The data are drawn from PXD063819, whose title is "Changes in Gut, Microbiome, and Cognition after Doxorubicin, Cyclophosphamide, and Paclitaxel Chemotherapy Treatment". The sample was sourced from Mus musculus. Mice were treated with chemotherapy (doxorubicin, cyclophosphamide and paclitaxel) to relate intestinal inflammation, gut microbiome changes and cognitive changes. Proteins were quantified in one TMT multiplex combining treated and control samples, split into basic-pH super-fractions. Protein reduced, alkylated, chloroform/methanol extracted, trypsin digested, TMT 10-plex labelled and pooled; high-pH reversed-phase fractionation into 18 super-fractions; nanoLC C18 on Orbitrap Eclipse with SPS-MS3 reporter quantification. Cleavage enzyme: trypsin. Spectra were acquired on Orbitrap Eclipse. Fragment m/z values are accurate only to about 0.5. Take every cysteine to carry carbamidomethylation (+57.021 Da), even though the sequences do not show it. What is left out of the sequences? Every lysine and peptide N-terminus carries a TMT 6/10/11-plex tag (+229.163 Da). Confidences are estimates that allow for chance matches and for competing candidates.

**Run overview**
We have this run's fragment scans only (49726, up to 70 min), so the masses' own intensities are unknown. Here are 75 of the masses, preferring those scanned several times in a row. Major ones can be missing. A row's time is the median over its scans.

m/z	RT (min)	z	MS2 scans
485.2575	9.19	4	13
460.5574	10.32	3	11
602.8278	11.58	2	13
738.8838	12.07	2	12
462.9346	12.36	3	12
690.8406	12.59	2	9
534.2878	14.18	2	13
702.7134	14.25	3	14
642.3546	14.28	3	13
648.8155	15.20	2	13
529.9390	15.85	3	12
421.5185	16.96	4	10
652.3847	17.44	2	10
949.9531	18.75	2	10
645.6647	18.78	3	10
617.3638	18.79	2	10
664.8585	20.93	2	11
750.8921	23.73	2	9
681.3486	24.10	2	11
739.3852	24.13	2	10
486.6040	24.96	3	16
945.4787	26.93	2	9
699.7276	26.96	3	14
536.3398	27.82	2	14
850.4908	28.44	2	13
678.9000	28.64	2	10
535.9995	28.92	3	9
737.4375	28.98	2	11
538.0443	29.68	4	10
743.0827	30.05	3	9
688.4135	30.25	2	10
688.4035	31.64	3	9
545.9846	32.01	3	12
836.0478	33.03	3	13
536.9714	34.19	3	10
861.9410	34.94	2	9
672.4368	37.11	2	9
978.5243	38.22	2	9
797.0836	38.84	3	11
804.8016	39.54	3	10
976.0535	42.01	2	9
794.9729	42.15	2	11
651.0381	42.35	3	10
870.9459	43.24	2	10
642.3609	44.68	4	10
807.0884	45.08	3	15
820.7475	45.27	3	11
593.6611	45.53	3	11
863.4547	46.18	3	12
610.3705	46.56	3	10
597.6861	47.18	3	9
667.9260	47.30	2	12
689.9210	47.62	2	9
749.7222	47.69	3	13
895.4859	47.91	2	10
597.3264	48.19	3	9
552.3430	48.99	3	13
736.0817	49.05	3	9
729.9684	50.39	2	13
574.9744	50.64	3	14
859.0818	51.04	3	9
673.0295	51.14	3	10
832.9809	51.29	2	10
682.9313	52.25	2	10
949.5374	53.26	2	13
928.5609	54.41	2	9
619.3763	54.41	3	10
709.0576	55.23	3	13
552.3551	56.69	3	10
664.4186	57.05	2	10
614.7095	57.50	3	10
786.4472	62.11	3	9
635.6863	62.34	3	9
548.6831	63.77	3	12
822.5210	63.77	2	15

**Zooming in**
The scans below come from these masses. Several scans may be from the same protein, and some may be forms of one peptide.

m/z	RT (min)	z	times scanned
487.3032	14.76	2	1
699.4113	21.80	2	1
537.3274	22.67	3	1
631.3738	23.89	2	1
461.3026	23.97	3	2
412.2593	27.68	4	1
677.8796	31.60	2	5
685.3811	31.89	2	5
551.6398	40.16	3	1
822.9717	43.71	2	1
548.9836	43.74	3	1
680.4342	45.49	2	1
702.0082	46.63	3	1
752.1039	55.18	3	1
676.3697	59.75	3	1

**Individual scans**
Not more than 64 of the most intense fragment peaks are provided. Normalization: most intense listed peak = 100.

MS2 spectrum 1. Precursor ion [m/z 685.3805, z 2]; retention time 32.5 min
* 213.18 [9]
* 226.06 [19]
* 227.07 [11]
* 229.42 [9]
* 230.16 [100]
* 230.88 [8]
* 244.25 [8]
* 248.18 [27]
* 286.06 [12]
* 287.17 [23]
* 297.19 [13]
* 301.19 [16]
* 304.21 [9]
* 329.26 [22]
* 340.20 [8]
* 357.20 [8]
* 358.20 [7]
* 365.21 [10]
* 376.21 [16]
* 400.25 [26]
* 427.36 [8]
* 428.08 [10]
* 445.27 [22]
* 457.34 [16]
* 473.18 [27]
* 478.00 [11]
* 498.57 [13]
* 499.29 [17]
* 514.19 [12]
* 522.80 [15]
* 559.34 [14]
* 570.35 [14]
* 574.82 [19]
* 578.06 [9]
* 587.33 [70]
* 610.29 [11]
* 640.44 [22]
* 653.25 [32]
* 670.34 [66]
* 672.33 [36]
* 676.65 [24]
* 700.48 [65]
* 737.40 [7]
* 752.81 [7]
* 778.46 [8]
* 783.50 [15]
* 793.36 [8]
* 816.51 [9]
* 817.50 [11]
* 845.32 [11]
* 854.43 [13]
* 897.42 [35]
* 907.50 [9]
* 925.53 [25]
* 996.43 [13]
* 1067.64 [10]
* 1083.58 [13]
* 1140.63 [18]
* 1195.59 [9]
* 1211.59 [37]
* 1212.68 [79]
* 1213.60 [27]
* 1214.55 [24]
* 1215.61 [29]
Hits:
#1 GWNLPGAAAQR	99%
Fragment matches:
b1 287.17
y3-NH3 357.20
y4-H2O 427.36
y4 or a2 445.27
b2 473.18
y5-NH3 499.29
a3 559.34
b3-NH3 570.35
b3 587.33
y7 670.34
a4 672.33
p-H2O^2 676.65
b4 700.48
y8 783.50
b6 854.43
y9 897.42
b7-H2O 907.50
b7 925.53
b8 996.43
b9 1067.64
y10 1083.58
b10 1195.59

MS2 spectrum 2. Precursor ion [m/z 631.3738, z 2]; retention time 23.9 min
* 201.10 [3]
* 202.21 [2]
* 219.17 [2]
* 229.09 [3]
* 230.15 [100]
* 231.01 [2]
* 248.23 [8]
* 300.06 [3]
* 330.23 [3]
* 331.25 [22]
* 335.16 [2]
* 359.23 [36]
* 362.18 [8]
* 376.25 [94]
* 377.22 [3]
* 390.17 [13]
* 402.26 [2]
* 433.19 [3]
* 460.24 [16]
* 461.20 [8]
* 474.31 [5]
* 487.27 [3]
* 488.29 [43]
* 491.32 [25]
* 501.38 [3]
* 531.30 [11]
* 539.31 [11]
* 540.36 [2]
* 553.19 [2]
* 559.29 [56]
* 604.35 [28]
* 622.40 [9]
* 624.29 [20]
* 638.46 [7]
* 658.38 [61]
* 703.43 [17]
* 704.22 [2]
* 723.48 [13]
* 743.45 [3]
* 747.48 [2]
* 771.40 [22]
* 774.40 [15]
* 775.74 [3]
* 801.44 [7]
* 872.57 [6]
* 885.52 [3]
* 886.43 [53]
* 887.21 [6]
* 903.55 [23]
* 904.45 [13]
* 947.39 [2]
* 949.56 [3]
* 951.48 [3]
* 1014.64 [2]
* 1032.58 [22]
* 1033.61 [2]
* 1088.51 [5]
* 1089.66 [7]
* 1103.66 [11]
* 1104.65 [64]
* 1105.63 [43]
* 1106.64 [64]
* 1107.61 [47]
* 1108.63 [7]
Hits:
#1 EEAVIDK	99%
Fragment matches:
a1 331.25
b1 359.23
y1 376.25
y1 iso1 377.22
a2 460.24
y2-NH3 474.31
b2 488.29
y2 491.32
a3 531.30
b3 559.29
y3 604.35
p-H2O^2 622.40
b4 658.38
y4 703.43
a5 743.45
b5 771.40
y5 774.40
y6-H2O 885.52
b6 886.43
y6 903.55
y6 iso1 904.45

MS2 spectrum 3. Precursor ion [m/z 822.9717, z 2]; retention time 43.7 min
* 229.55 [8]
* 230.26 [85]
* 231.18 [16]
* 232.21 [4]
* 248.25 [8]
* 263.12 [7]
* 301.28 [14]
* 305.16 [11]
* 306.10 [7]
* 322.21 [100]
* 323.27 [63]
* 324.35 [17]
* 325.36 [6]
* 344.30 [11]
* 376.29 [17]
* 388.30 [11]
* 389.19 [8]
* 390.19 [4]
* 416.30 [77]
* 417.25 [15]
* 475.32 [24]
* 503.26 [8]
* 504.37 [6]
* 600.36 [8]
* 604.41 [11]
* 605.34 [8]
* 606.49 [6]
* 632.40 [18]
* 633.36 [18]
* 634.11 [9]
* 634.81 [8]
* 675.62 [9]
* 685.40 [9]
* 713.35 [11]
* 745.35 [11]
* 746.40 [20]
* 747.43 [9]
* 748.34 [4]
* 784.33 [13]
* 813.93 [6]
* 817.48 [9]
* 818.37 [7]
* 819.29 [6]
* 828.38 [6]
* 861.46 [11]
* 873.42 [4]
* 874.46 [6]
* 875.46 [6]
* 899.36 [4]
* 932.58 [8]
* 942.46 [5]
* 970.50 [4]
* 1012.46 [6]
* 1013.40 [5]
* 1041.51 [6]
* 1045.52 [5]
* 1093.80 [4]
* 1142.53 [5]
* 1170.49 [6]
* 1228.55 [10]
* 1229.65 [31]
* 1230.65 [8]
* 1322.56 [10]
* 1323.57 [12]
Hits:
#1 ADPSLAWAEVK	99%
Fragment matches:
b1 301.28
y1 376.29
a2 388.30
b2 416.30
b2 iso1 417.25
y2 475.32
b4 600.36
y3 604.41
a5 685.40
b5 713.35
b6 784.33
p-H2O^2 813.93
y5 861.46
y6 932.58
a7 942.46
b7 970.50
b8 1041.51
y7 1045.52
a9 1142.53
b9 1170.49
y9 1229.65
y9 iso1 1230.65

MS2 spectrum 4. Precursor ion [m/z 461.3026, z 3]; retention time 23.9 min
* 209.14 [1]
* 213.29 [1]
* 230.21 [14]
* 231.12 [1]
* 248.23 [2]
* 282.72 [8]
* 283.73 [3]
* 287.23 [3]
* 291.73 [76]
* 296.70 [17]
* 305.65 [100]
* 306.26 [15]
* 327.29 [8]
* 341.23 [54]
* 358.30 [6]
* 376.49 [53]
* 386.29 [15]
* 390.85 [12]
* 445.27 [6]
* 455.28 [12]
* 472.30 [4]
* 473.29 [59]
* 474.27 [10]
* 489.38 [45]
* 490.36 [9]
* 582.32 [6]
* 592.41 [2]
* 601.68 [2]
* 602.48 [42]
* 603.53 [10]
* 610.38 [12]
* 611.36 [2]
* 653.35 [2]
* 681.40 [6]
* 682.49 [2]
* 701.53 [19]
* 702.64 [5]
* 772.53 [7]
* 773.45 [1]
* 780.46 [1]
Hits:
#1 GVSHAVLLK	99%
Fragment matches:
b1 287.23
b4-H2O^2 296.70
b4^2 305.65
b5^2 341.23
y1 376.49
b2 386.29
b6^2 390.85
a3 445.27
y6^2 or b3-H2O 455.28
y2-NH3 472.30
b3 473.29
b3 iso1 474.27
y2 489.38
y2 iso1 490.36
y3 602.48
y3 iso1 603.53
b4 610.38
b4 iso1 611.36
b5 681.40
b5 iso1 682.49
y4 701.53
y4 iso1 702.64
y5 772.53
y5 iso1 773.45
b6 780.46

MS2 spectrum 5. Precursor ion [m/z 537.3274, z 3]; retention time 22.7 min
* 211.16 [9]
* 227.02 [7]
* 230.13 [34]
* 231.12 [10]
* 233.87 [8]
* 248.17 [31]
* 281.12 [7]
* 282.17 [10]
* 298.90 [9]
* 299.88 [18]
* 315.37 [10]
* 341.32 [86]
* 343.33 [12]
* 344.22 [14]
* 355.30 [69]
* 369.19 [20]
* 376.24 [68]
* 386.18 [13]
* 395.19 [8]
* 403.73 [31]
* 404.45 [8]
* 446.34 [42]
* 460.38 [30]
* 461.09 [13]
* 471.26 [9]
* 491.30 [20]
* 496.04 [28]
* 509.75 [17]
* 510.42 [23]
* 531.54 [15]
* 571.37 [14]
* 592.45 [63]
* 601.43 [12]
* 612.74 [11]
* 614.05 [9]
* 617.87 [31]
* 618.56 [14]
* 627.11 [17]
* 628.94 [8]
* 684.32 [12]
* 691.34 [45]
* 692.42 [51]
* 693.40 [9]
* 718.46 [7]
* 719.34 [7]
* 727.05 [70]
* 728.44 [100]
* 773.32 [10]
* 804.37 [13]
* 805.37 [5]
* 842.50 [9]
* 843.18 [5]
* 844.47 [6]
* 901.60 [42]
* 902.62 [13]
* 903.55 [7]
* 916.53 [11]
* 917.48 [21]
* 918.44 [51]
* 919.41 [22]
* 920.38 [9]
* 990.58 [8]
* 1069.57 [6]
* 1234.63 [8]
Hits:
#1 RPPEPLVTDK	99%
Fragment matches:
b4^2 355.30
y1 376.24
b1 386.18
b5^2 403.73
b6^2 460.38
y2 491.30
b7^2 509.75
p-H2O^3 531.54
y3 592.45
y9^2 612.74
b9^2 617.87
y4 691.34
b4-NH3 692.42
b4-NH3 iso1 693.40
y5 804.37
y5 iso1 805.37
y6 901.60
y6 iso1 902.62
b9 1234.63

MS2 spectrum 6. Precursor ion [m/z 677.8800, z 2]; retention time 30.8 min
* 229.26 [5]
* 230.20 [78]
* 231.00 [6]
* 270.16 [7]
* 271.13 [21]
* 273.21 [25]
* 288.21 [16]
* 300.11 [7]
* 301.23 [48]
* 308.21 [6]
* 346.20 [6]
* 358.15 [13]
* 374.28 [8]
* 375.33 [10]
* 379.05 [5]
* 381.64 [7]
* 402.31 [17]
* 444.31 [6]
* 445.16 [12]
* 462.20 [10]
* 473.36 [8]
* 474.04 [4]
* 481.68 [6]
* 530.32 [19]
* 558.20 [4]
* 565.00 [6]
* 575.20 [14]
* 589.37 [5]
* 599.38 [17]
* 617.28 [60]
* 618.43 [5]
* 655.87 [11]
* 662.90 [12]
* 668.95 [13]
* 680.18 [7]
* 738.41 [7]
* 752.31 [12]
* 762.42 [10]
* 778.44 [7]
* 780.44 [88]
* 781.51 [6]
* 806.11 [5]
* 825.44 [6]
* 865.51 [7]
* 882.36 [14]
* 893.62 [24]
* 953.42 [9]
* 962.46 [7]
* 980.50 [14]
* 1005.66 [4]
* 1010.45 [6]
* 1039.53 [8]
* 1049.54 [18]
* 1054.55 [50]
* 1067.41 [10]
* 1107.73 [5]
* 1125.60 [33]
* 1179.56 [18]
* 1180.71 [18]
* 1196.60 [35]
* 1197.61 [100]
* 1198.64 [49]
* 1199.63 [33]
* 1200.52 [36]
Hits:
#1 ATAGSYISSLR	99%
Fragment matches:
y2-H2O 270.16
y2-NH3 271.13
a1 273.21
y2 288.21
b1 301.23
y3-NH3 358.15
a2 374.28
y3 375.33
b2 402.31
y4-H2O 444.31
y4-NH3 or a3 445.16
y4 462.20
b3 473.36
b4 530.32
a5 589.37
b5-H2O 599.38
b5 617.28
b5 iso1 618.43
p-H2O^2 668.95
y6 738.41
b6-H2O 762.42
b6 780.44
b6 iso1 781.51
y7 825.44
y8 882.36
b7 893.62
y9 953.42
b8-H2O 962.46
b8 980.50
a9 1039.53
b9-H2O 1049.54
y10 1054.55
b10 1180.71

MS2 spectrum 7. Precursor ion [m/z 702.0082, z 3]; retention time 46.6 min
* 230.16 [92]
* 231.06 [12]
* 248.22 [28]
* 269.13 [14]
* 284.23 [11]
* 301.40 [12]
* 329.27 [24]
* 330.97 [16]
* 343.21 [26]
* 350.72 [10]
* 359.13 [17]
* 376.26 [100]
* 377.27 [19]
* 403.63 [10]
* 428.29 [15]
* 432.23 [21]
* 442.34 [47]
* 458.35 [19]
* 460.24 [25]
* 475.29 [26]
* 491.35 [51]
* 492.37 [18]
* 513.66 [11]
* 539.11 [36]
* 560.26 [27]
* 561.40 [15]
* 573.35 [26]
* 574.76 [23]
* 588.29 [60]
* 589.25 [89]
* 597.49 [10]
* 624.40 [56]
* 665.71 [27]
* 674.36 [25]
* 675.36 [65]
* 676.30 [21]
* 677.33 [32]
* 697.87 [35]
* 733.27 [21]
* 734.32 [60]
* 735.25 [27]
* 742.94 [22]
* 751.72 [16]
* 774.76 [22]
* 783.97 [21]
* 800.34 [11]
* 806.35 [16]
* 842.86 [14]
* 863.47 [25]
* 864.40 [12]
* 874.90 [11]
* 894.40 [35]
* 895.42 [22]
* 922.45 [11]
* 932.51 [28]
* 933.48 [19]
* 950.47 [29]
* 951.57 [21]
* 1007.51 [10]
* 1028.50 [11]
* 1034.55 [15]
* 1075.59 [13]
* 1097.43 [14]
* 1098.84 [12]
Hits:
#1 GMGLSMGSM[Oxidation]ICGWDK	99%
Fragment matches:
y1 376.26
y1 iso1 377.27
b7^2 432.23
b3 475.29
y2 491.35
y2 iso1 492.37
b4 588.29
b5 675.36
b5 iso1 676.30
y3 677.33
y4 734.32
y4 iso1 735.25
b6 or y12-H2O^2 806.35
b7 863.47
b7 iso1 864.40
y5 894.40
y5 iso1 895.42
b8 950.47
b8 iso1 951.57
y6 1007.51
b9 1097.43

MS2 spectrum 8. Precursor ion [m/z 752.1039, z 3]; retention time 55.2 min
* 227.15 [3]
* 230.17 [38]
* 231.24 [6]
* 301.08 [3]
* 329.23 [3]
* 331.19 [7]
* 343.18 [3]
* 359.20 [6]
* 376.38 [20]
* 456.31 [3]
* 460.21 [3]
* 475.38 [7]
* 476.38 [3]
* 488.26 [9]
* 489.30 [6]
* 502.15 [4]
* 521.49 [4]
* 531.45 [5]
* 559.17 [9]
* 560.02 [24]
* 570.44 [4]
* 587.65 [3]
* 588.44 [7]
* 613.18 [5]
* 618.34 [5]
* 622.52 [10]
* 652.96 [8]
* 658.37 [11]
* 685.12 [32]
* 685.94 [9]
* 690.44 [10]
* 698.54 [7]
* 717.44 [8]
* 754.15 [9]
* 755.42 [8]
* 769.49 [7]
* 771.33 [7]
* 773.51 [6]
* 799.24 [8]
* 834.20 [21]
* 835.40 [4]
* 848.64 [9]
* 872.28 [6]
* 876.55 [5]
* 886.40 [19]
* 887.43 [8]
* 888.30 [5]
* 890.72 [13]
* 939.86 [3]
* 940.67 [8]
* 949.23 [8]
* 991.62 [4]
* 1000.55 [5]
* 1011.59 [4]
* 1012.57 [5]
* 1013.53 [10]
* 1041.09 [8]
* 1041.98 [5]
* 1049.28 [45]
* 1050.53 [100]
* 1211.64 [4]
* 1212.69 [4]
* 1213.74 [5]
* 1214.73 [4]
Against scan 2, this peptide measures about 992.56 Da heavier. Shared peaks include that scan's b2, b3, b4, b5, b6 and y1.
Hits:
#1 EEAVIDKYMELVK	99%
Fragment matches:
a1 331.19
y1 376.38
a2 460.21
y2 475.38
b2 488.26
b3 559.17
y3-H2O 570.44
y3 588.44
b7^2 622.52
b4 658.37
y7^2 685.12
y4 717.44
b9^2 769.49
b5 771.33
y9^2 799.24
b10^2 834.20
y5 or y10^2 848.64
b6 886.40
b6 iso1 887.43
b11^2 890.72
y6 1011.59

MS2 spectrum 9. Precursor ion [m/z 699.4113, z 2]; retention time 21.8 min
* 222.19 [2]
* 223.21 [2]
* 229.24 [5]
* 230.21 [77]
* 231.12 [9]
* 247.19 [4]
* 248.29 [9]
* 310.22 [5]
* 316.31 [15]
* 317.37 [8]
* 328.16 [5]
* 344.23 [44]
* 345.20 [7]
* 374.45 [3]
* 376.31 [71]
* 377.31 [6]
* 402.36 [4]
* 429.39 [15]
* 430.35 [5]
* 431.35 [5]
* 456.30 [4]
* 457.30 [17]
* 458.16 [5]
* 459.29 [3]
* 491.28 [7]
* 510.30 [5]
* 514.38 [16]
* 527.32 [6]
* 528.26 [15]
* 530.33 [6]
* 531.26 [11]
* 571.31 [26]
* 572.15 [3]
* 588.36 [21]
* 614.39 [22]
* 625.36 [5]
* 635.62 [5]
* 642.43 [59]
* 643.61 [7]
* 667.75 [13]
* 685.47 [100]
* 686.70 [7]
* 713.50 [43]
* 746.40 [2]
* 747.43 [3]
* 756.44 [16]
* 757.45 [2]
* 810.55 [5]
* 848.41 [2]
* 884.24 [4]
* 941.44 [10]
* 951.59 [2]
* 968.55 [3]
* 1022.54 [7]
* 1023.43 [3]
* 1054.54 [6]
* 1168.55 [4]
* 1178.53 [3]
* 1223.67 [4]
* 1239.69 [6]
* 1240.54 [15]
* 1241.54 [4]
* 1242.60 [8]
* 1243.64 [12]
Hits:
#1 NLGGAAPPDK	99%
Fragment matches:
a1 316.31
b1 344.23
y1 376.31
y1 iso1 377.31
a2 429.39
b2 457.30
b2 iso1 458.16
y2 491.28
b3 514.38
y9^2 528.26
b4 571.31
b4 iso1 572.15
y3 588.36
a5 614.39
b5-NH3 625.36
b5 642.43
b5 iso1 643.61
y4 685.47
b6 713.50
y5 756.44
y5 iso1 757.45
y8 941.44
b9 1022.54
b9 iso1 1023.43
y9 1054.54

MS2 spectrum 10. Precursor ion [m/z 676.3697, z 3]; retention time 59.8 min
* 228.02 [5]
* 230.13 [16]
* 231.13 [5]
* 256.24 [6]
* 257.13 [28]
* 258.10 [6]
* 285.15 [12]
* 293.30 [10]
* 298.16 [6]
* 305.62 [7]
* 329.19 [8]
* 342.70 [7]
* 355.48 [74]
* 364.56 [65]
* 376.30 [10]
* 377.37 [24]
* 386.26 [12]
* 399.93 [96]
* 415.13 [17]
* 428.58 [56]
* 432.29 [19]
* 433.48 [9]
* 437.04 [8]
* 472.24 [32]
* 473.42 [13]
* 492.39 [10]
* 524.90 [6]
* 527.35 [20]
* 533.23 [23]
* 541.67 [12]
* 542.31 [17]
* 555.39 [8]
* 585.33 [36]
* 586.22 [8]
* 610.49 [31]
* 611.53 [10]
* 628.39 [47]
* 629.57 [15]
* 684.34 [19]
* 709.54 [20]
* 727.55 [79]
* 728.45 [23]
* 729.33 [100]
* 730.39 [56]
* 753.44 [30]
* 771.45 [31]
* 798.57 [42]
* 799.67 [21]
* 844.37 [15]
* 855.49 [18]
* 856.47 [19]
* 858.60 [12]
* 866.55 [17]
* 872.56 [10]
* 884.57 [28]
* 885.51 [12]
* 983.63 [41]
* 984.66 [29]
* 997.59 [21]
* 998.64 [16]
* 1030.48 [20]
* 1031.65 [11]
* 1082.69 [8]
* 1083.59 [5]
Hits:
#1 NQIVSLLWDPVTPCR	99%
Fragment matches:
b4^2 342.70
y3-NH3 415.13
y3 432.29
b2 472.24
b2 iso1 473.42
y4 533.23
b3 585.33
b3 iso1 586.22
b4 684.34
y6 729.33
y6 iso1 730.39
b5-H2O 753.44
b5 771.45
b12^2 798.57
y7 844.37
b6-H2O 866.55
b6 884.57
b6 iso1 885.51
b7 997.59
b7 iso1 998.64
y8 1030.48
y8 iso1 1031.65

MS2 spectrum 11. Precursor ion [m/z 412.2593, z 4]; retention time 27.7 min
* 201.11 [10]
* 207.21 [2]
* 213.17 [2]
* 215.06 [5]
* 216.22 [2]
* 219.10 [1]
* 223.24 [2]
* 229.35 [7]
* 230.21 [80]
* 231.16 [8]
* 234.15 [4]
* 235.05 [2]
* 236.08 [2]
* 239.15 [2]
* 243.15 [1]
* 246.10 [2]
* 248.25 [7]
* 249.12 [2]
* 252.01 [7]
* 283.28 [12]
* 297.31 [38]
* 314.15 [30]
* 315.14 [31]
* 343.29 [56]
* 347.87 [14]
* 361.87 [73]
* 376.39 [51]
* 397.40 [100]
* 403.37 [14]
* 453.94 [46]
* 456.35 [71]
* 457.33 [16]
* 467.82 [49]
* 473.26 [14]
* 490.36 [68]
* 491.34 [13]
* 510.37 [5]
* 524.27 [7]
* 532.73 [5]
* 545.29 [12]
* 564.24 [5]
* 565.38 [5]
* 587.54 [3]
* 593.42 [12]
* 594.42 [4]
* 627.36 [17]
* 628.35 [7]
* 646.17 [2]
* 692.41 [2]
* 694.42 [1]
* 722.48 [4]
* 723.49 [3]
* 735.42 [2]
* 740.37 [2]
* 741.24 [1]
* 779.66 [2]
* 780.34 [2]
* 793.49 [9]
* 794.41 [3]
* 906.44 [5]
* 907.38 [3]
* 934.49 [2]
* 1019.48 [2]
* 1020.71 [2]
Hits:
#1 LLHEALLHNK	99%
Fragment matches:
b3^2 297.31
y3^2 314.15
a1 315.14
b1 343.29
b4^2 361.87
y1 376.39
b5^2 397.40
b6^2 453.94
b2 456.35
b2 iso1 457.33
y2-NH3 473.26
y2 490.36
y2 iso1 491.34
b7^2 510.37
b3 593.42
b3 iso1 594.42
y3 627.36
y3 iso1 628.35
b5 793.49
b5 iso1 794.41
b6 906.44
b6 iso1 907.38

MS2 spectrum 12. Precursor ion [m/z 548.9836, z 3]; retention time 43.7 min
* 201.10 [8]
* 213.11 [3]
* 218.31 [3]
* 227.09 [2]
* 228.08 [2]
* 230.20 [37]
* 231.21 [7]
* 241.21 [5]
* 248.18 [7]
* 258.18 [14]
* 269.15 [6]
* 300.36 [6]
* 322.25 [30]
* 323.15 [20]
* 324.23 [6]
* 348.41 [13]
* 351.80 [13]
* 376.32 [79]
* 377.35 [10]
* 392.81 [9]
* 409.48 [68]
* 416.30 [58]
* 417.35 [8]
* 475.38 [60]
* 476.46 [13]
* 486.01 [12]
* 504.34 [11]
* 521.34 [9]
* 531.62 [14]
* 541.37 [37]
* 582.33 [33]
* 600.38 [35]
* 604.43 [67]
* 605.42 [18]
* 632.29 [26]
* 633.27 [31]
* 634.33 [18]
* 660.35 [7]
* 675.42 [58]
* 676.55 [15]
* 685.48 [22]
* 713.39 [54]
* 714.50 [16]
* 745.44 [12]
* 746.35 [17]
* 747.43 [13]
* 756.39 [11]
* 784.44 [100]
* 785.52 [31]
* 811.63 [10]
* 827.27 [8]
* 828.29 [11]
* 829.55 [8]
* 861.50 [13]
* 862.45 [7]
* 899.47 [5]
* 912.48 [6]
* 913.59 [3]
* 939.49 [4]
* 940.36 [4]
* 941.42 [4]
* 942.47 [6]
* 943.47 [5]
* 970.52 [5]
Same neutral mass as scan 3, at another charge and at about the same time. Shared peaks include that scan's b4, b5, b6, b7, y1, y2, y3 and y5.
Hits:
#1 ADPSLAWAEVK	99%
Fragment matches:
b5-H2O^2 348.41
y1 376.32
y1 iso1 377.35
b6^2 392.81
b2 416.30
b2 iso1 417.35
y2 475.38
y2 iso1 476.46
b7^2 486.01
b8^2 521.34
b4-H2O 582.33
b4 600.38
y3 604.43
y3 iso1 605.42
y4 675.42
y4 iso1 676.55
b5 713.39
b5 iso1 714.50
b6 784.44
b6 iso1 785.52
y5 861.50
y5 iso1 862.45
b7 970.52

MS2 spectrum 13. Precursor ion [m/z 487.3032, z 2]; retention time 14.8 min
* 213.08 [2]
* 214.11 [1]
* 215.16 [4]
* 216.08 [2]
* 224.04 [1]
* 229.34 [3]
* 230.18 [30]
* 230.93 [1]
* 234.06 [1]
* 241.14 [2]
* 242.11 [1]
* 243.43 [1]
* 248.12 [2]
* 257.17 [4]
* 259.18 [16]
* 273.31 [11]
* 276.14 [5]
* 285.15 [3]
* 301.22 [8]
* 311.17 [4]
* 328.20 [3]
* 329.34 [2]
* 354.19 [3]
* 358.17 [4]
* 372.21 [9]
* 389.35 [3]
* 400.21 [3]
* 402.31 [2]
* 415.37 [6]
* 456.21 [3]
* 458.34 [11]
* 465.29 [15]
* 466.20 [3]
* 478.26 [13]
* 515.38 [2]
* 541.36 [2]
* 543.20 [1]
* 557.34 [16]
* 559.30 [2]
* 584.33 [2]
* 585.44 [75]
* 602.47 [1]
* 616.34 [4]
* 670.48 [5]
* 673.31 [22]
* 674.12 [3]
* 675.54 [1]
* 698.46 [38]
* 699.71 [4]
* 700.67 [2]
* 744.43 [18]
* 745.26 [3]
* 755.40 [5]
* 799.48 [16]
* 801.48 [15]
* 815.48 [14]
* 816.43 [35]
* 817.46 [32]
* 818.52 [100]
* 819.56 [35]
Hits:
#1 AGGAVLTR	99%
Fragment matches:
y2-NH3 259.18
a1 273.31
y2 276.14
b1 301.22
b2 358.17
y3-NH3 372.21
y3 389.35
b3 415.37
a4 458.34
p-H2O^2 478.26
a5 557.34
y5 559.30
b5 585.44
y6 616.34
a6 670.48
y7 673.31
y7 iso1 674.12
b6 698.46
b7 799.48

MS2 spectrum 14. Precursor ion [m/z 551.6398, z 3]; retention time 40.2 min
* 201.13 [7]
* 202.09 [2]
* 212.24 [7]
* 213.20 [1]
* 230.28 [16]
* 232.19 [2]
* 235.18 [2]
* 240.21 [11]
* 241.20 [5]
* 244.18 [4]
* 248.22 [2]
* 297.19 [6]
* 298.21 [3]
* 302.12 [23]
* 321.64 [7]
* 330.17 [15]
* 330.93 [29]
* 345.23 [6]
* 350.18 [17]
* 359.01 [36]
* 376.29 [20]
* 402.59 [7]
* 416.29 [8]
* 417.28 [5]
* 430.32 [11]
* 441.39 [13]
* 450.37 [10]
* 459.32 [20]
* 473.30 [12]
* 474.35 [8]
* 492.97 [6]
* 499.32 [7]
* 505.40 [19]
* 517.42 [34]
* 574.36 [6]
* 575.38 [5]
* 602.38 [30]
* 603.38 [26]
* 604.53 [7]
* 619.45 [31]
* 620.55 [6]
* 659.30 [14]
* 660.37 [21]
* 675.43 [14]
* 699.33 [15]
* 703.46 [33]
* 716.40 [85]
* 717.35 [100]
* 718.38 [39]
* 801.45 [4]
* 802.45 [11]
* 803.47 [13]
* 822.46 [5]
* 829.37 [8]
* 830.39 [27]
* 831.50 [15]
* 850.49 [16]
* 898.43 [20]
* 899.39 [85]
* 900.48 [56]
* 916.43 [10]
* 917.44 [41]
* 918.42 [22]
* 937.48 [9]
Hits:
#1 TVSWFSPNEK	99%
Fragment matches:
y4^2 359.01
y1 376.29
b2 430.32
b3-H2O 499.32
y2 505.40
b3 517.42
y3-NH3 602.38
y3 619.45
y3 iso1 620.55
a4 675.43
b4 703.46
y4 716.40
y5 803.47
b5 850.49
b6 937.48

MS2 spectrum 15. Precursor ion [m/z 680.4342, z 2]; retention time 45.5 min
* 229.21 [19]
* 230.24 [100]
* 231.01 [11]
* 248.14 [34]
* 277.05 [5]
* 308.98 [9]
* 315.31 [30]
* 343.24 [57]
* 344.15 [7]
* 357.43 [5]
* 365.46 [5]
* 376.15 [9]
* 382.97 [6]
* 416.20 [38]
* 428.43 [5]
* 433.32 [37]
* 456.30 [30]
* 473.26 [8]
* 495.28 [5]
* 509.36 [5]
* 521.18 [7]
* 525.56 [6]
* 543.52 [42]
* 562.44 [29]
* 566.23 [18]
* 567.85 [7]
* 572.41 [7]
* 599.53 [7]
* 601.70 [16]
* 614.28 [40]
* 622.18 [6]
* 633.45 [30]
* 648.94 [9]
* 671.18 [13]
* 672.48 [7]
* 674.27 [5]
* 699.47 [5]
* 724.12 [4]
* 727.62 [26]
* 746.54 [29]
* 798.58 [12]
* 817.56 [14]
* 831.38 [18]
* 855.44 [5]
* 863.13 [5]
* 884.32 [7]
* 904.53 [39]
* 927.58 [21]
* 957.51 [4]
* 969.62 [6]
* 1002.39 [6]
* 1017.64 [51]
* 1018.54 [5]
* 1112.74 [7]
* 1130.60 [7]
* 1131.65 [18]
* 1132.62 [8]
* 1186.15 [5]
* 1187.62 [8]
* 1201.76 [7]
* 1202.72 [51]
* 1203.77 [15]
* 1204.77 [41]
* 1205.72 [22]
Hits:
#1 ILSALAEGK	99%
Fragment matches:
a1 315.31
b1 343.24
y1 376.15
a2 428.43
y2 433.32
b2 456.30
y8^2 509.36
b3-H2O 525.56
b3 543.52
y3 562.44
b4 614.28
y4 633.45
a5 699.47
b5 727.62
y5 746.54
b6 798.58
y6 817.56
y7 904.53
b7 927.58
y8 1017.64
y8 iso1 1018.54

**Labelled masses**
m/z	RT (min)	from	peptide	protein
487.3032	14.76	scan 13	AGGAVLTR	Retsat
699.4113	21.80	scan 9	NLGGAAPPDK	Naalad2
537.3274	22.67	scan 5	RPPEPLVTDK	Retsat
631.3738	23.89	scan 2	EEAVIDK	Retsat (or a close relative)
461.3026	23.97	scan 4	GVSHAVLLK	Retsat
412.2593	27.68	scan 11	LLHEALLHNK	Abcc3
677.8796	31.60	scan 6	ATAGSYISSLR	Psmb8
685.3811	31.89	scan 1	GWNLPGAAAQR	Naalad2
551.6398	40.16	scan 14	TVSWFSPNEK	Cd47
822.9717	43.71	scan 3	ADPSLAWAEVK	Naalad2
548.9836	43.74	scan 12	ADPSLAWAEVK	Naalad2
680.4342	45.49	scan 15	ILSALAEGK	Abcc3
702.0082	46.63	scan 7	GMGLSMGSM[Oxidation]ICGWDK	Psmb8
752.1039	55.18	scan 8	EEAVIDKYMELVK	Retsat
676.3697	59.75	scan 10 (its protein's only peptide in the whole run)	NQIVSLLWDPVTPCR	Elp1 (rests on one peptide)

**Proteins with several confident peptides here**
- Scans 1, 3, 9 and 12: 3 peptides of N-acetylated-alpha-linked acidic dipeptidase 2 (Naalad2, Q9CZR2). These scans cover residues 235-245, 298-307 and 709-719 of its 740 residues.
- Scans 2, 4, 5, 8 and 13: 5 peptides of All-trans-retinol 13,14-reductase (Retsat, Q64FW2). These scans cover residues 38-47, 186-198, 203-211 and 309-316 of its 609 residues. 1 of the peptides could also come from a close relative.
- Scans 6 and 7: 2 peptides of Proteasome subunit beta type-8 (Psmb8, P28063). These scans cover residues 92-102 and 164-178 of its 276 residues.
- Scans 11 and 15: 2 peptides of ATP-binding cassette sub-family C member 3 (Abcc3, B2RX12). These scans cover residues 156-164 and 1039-1048 of its 1523 residues.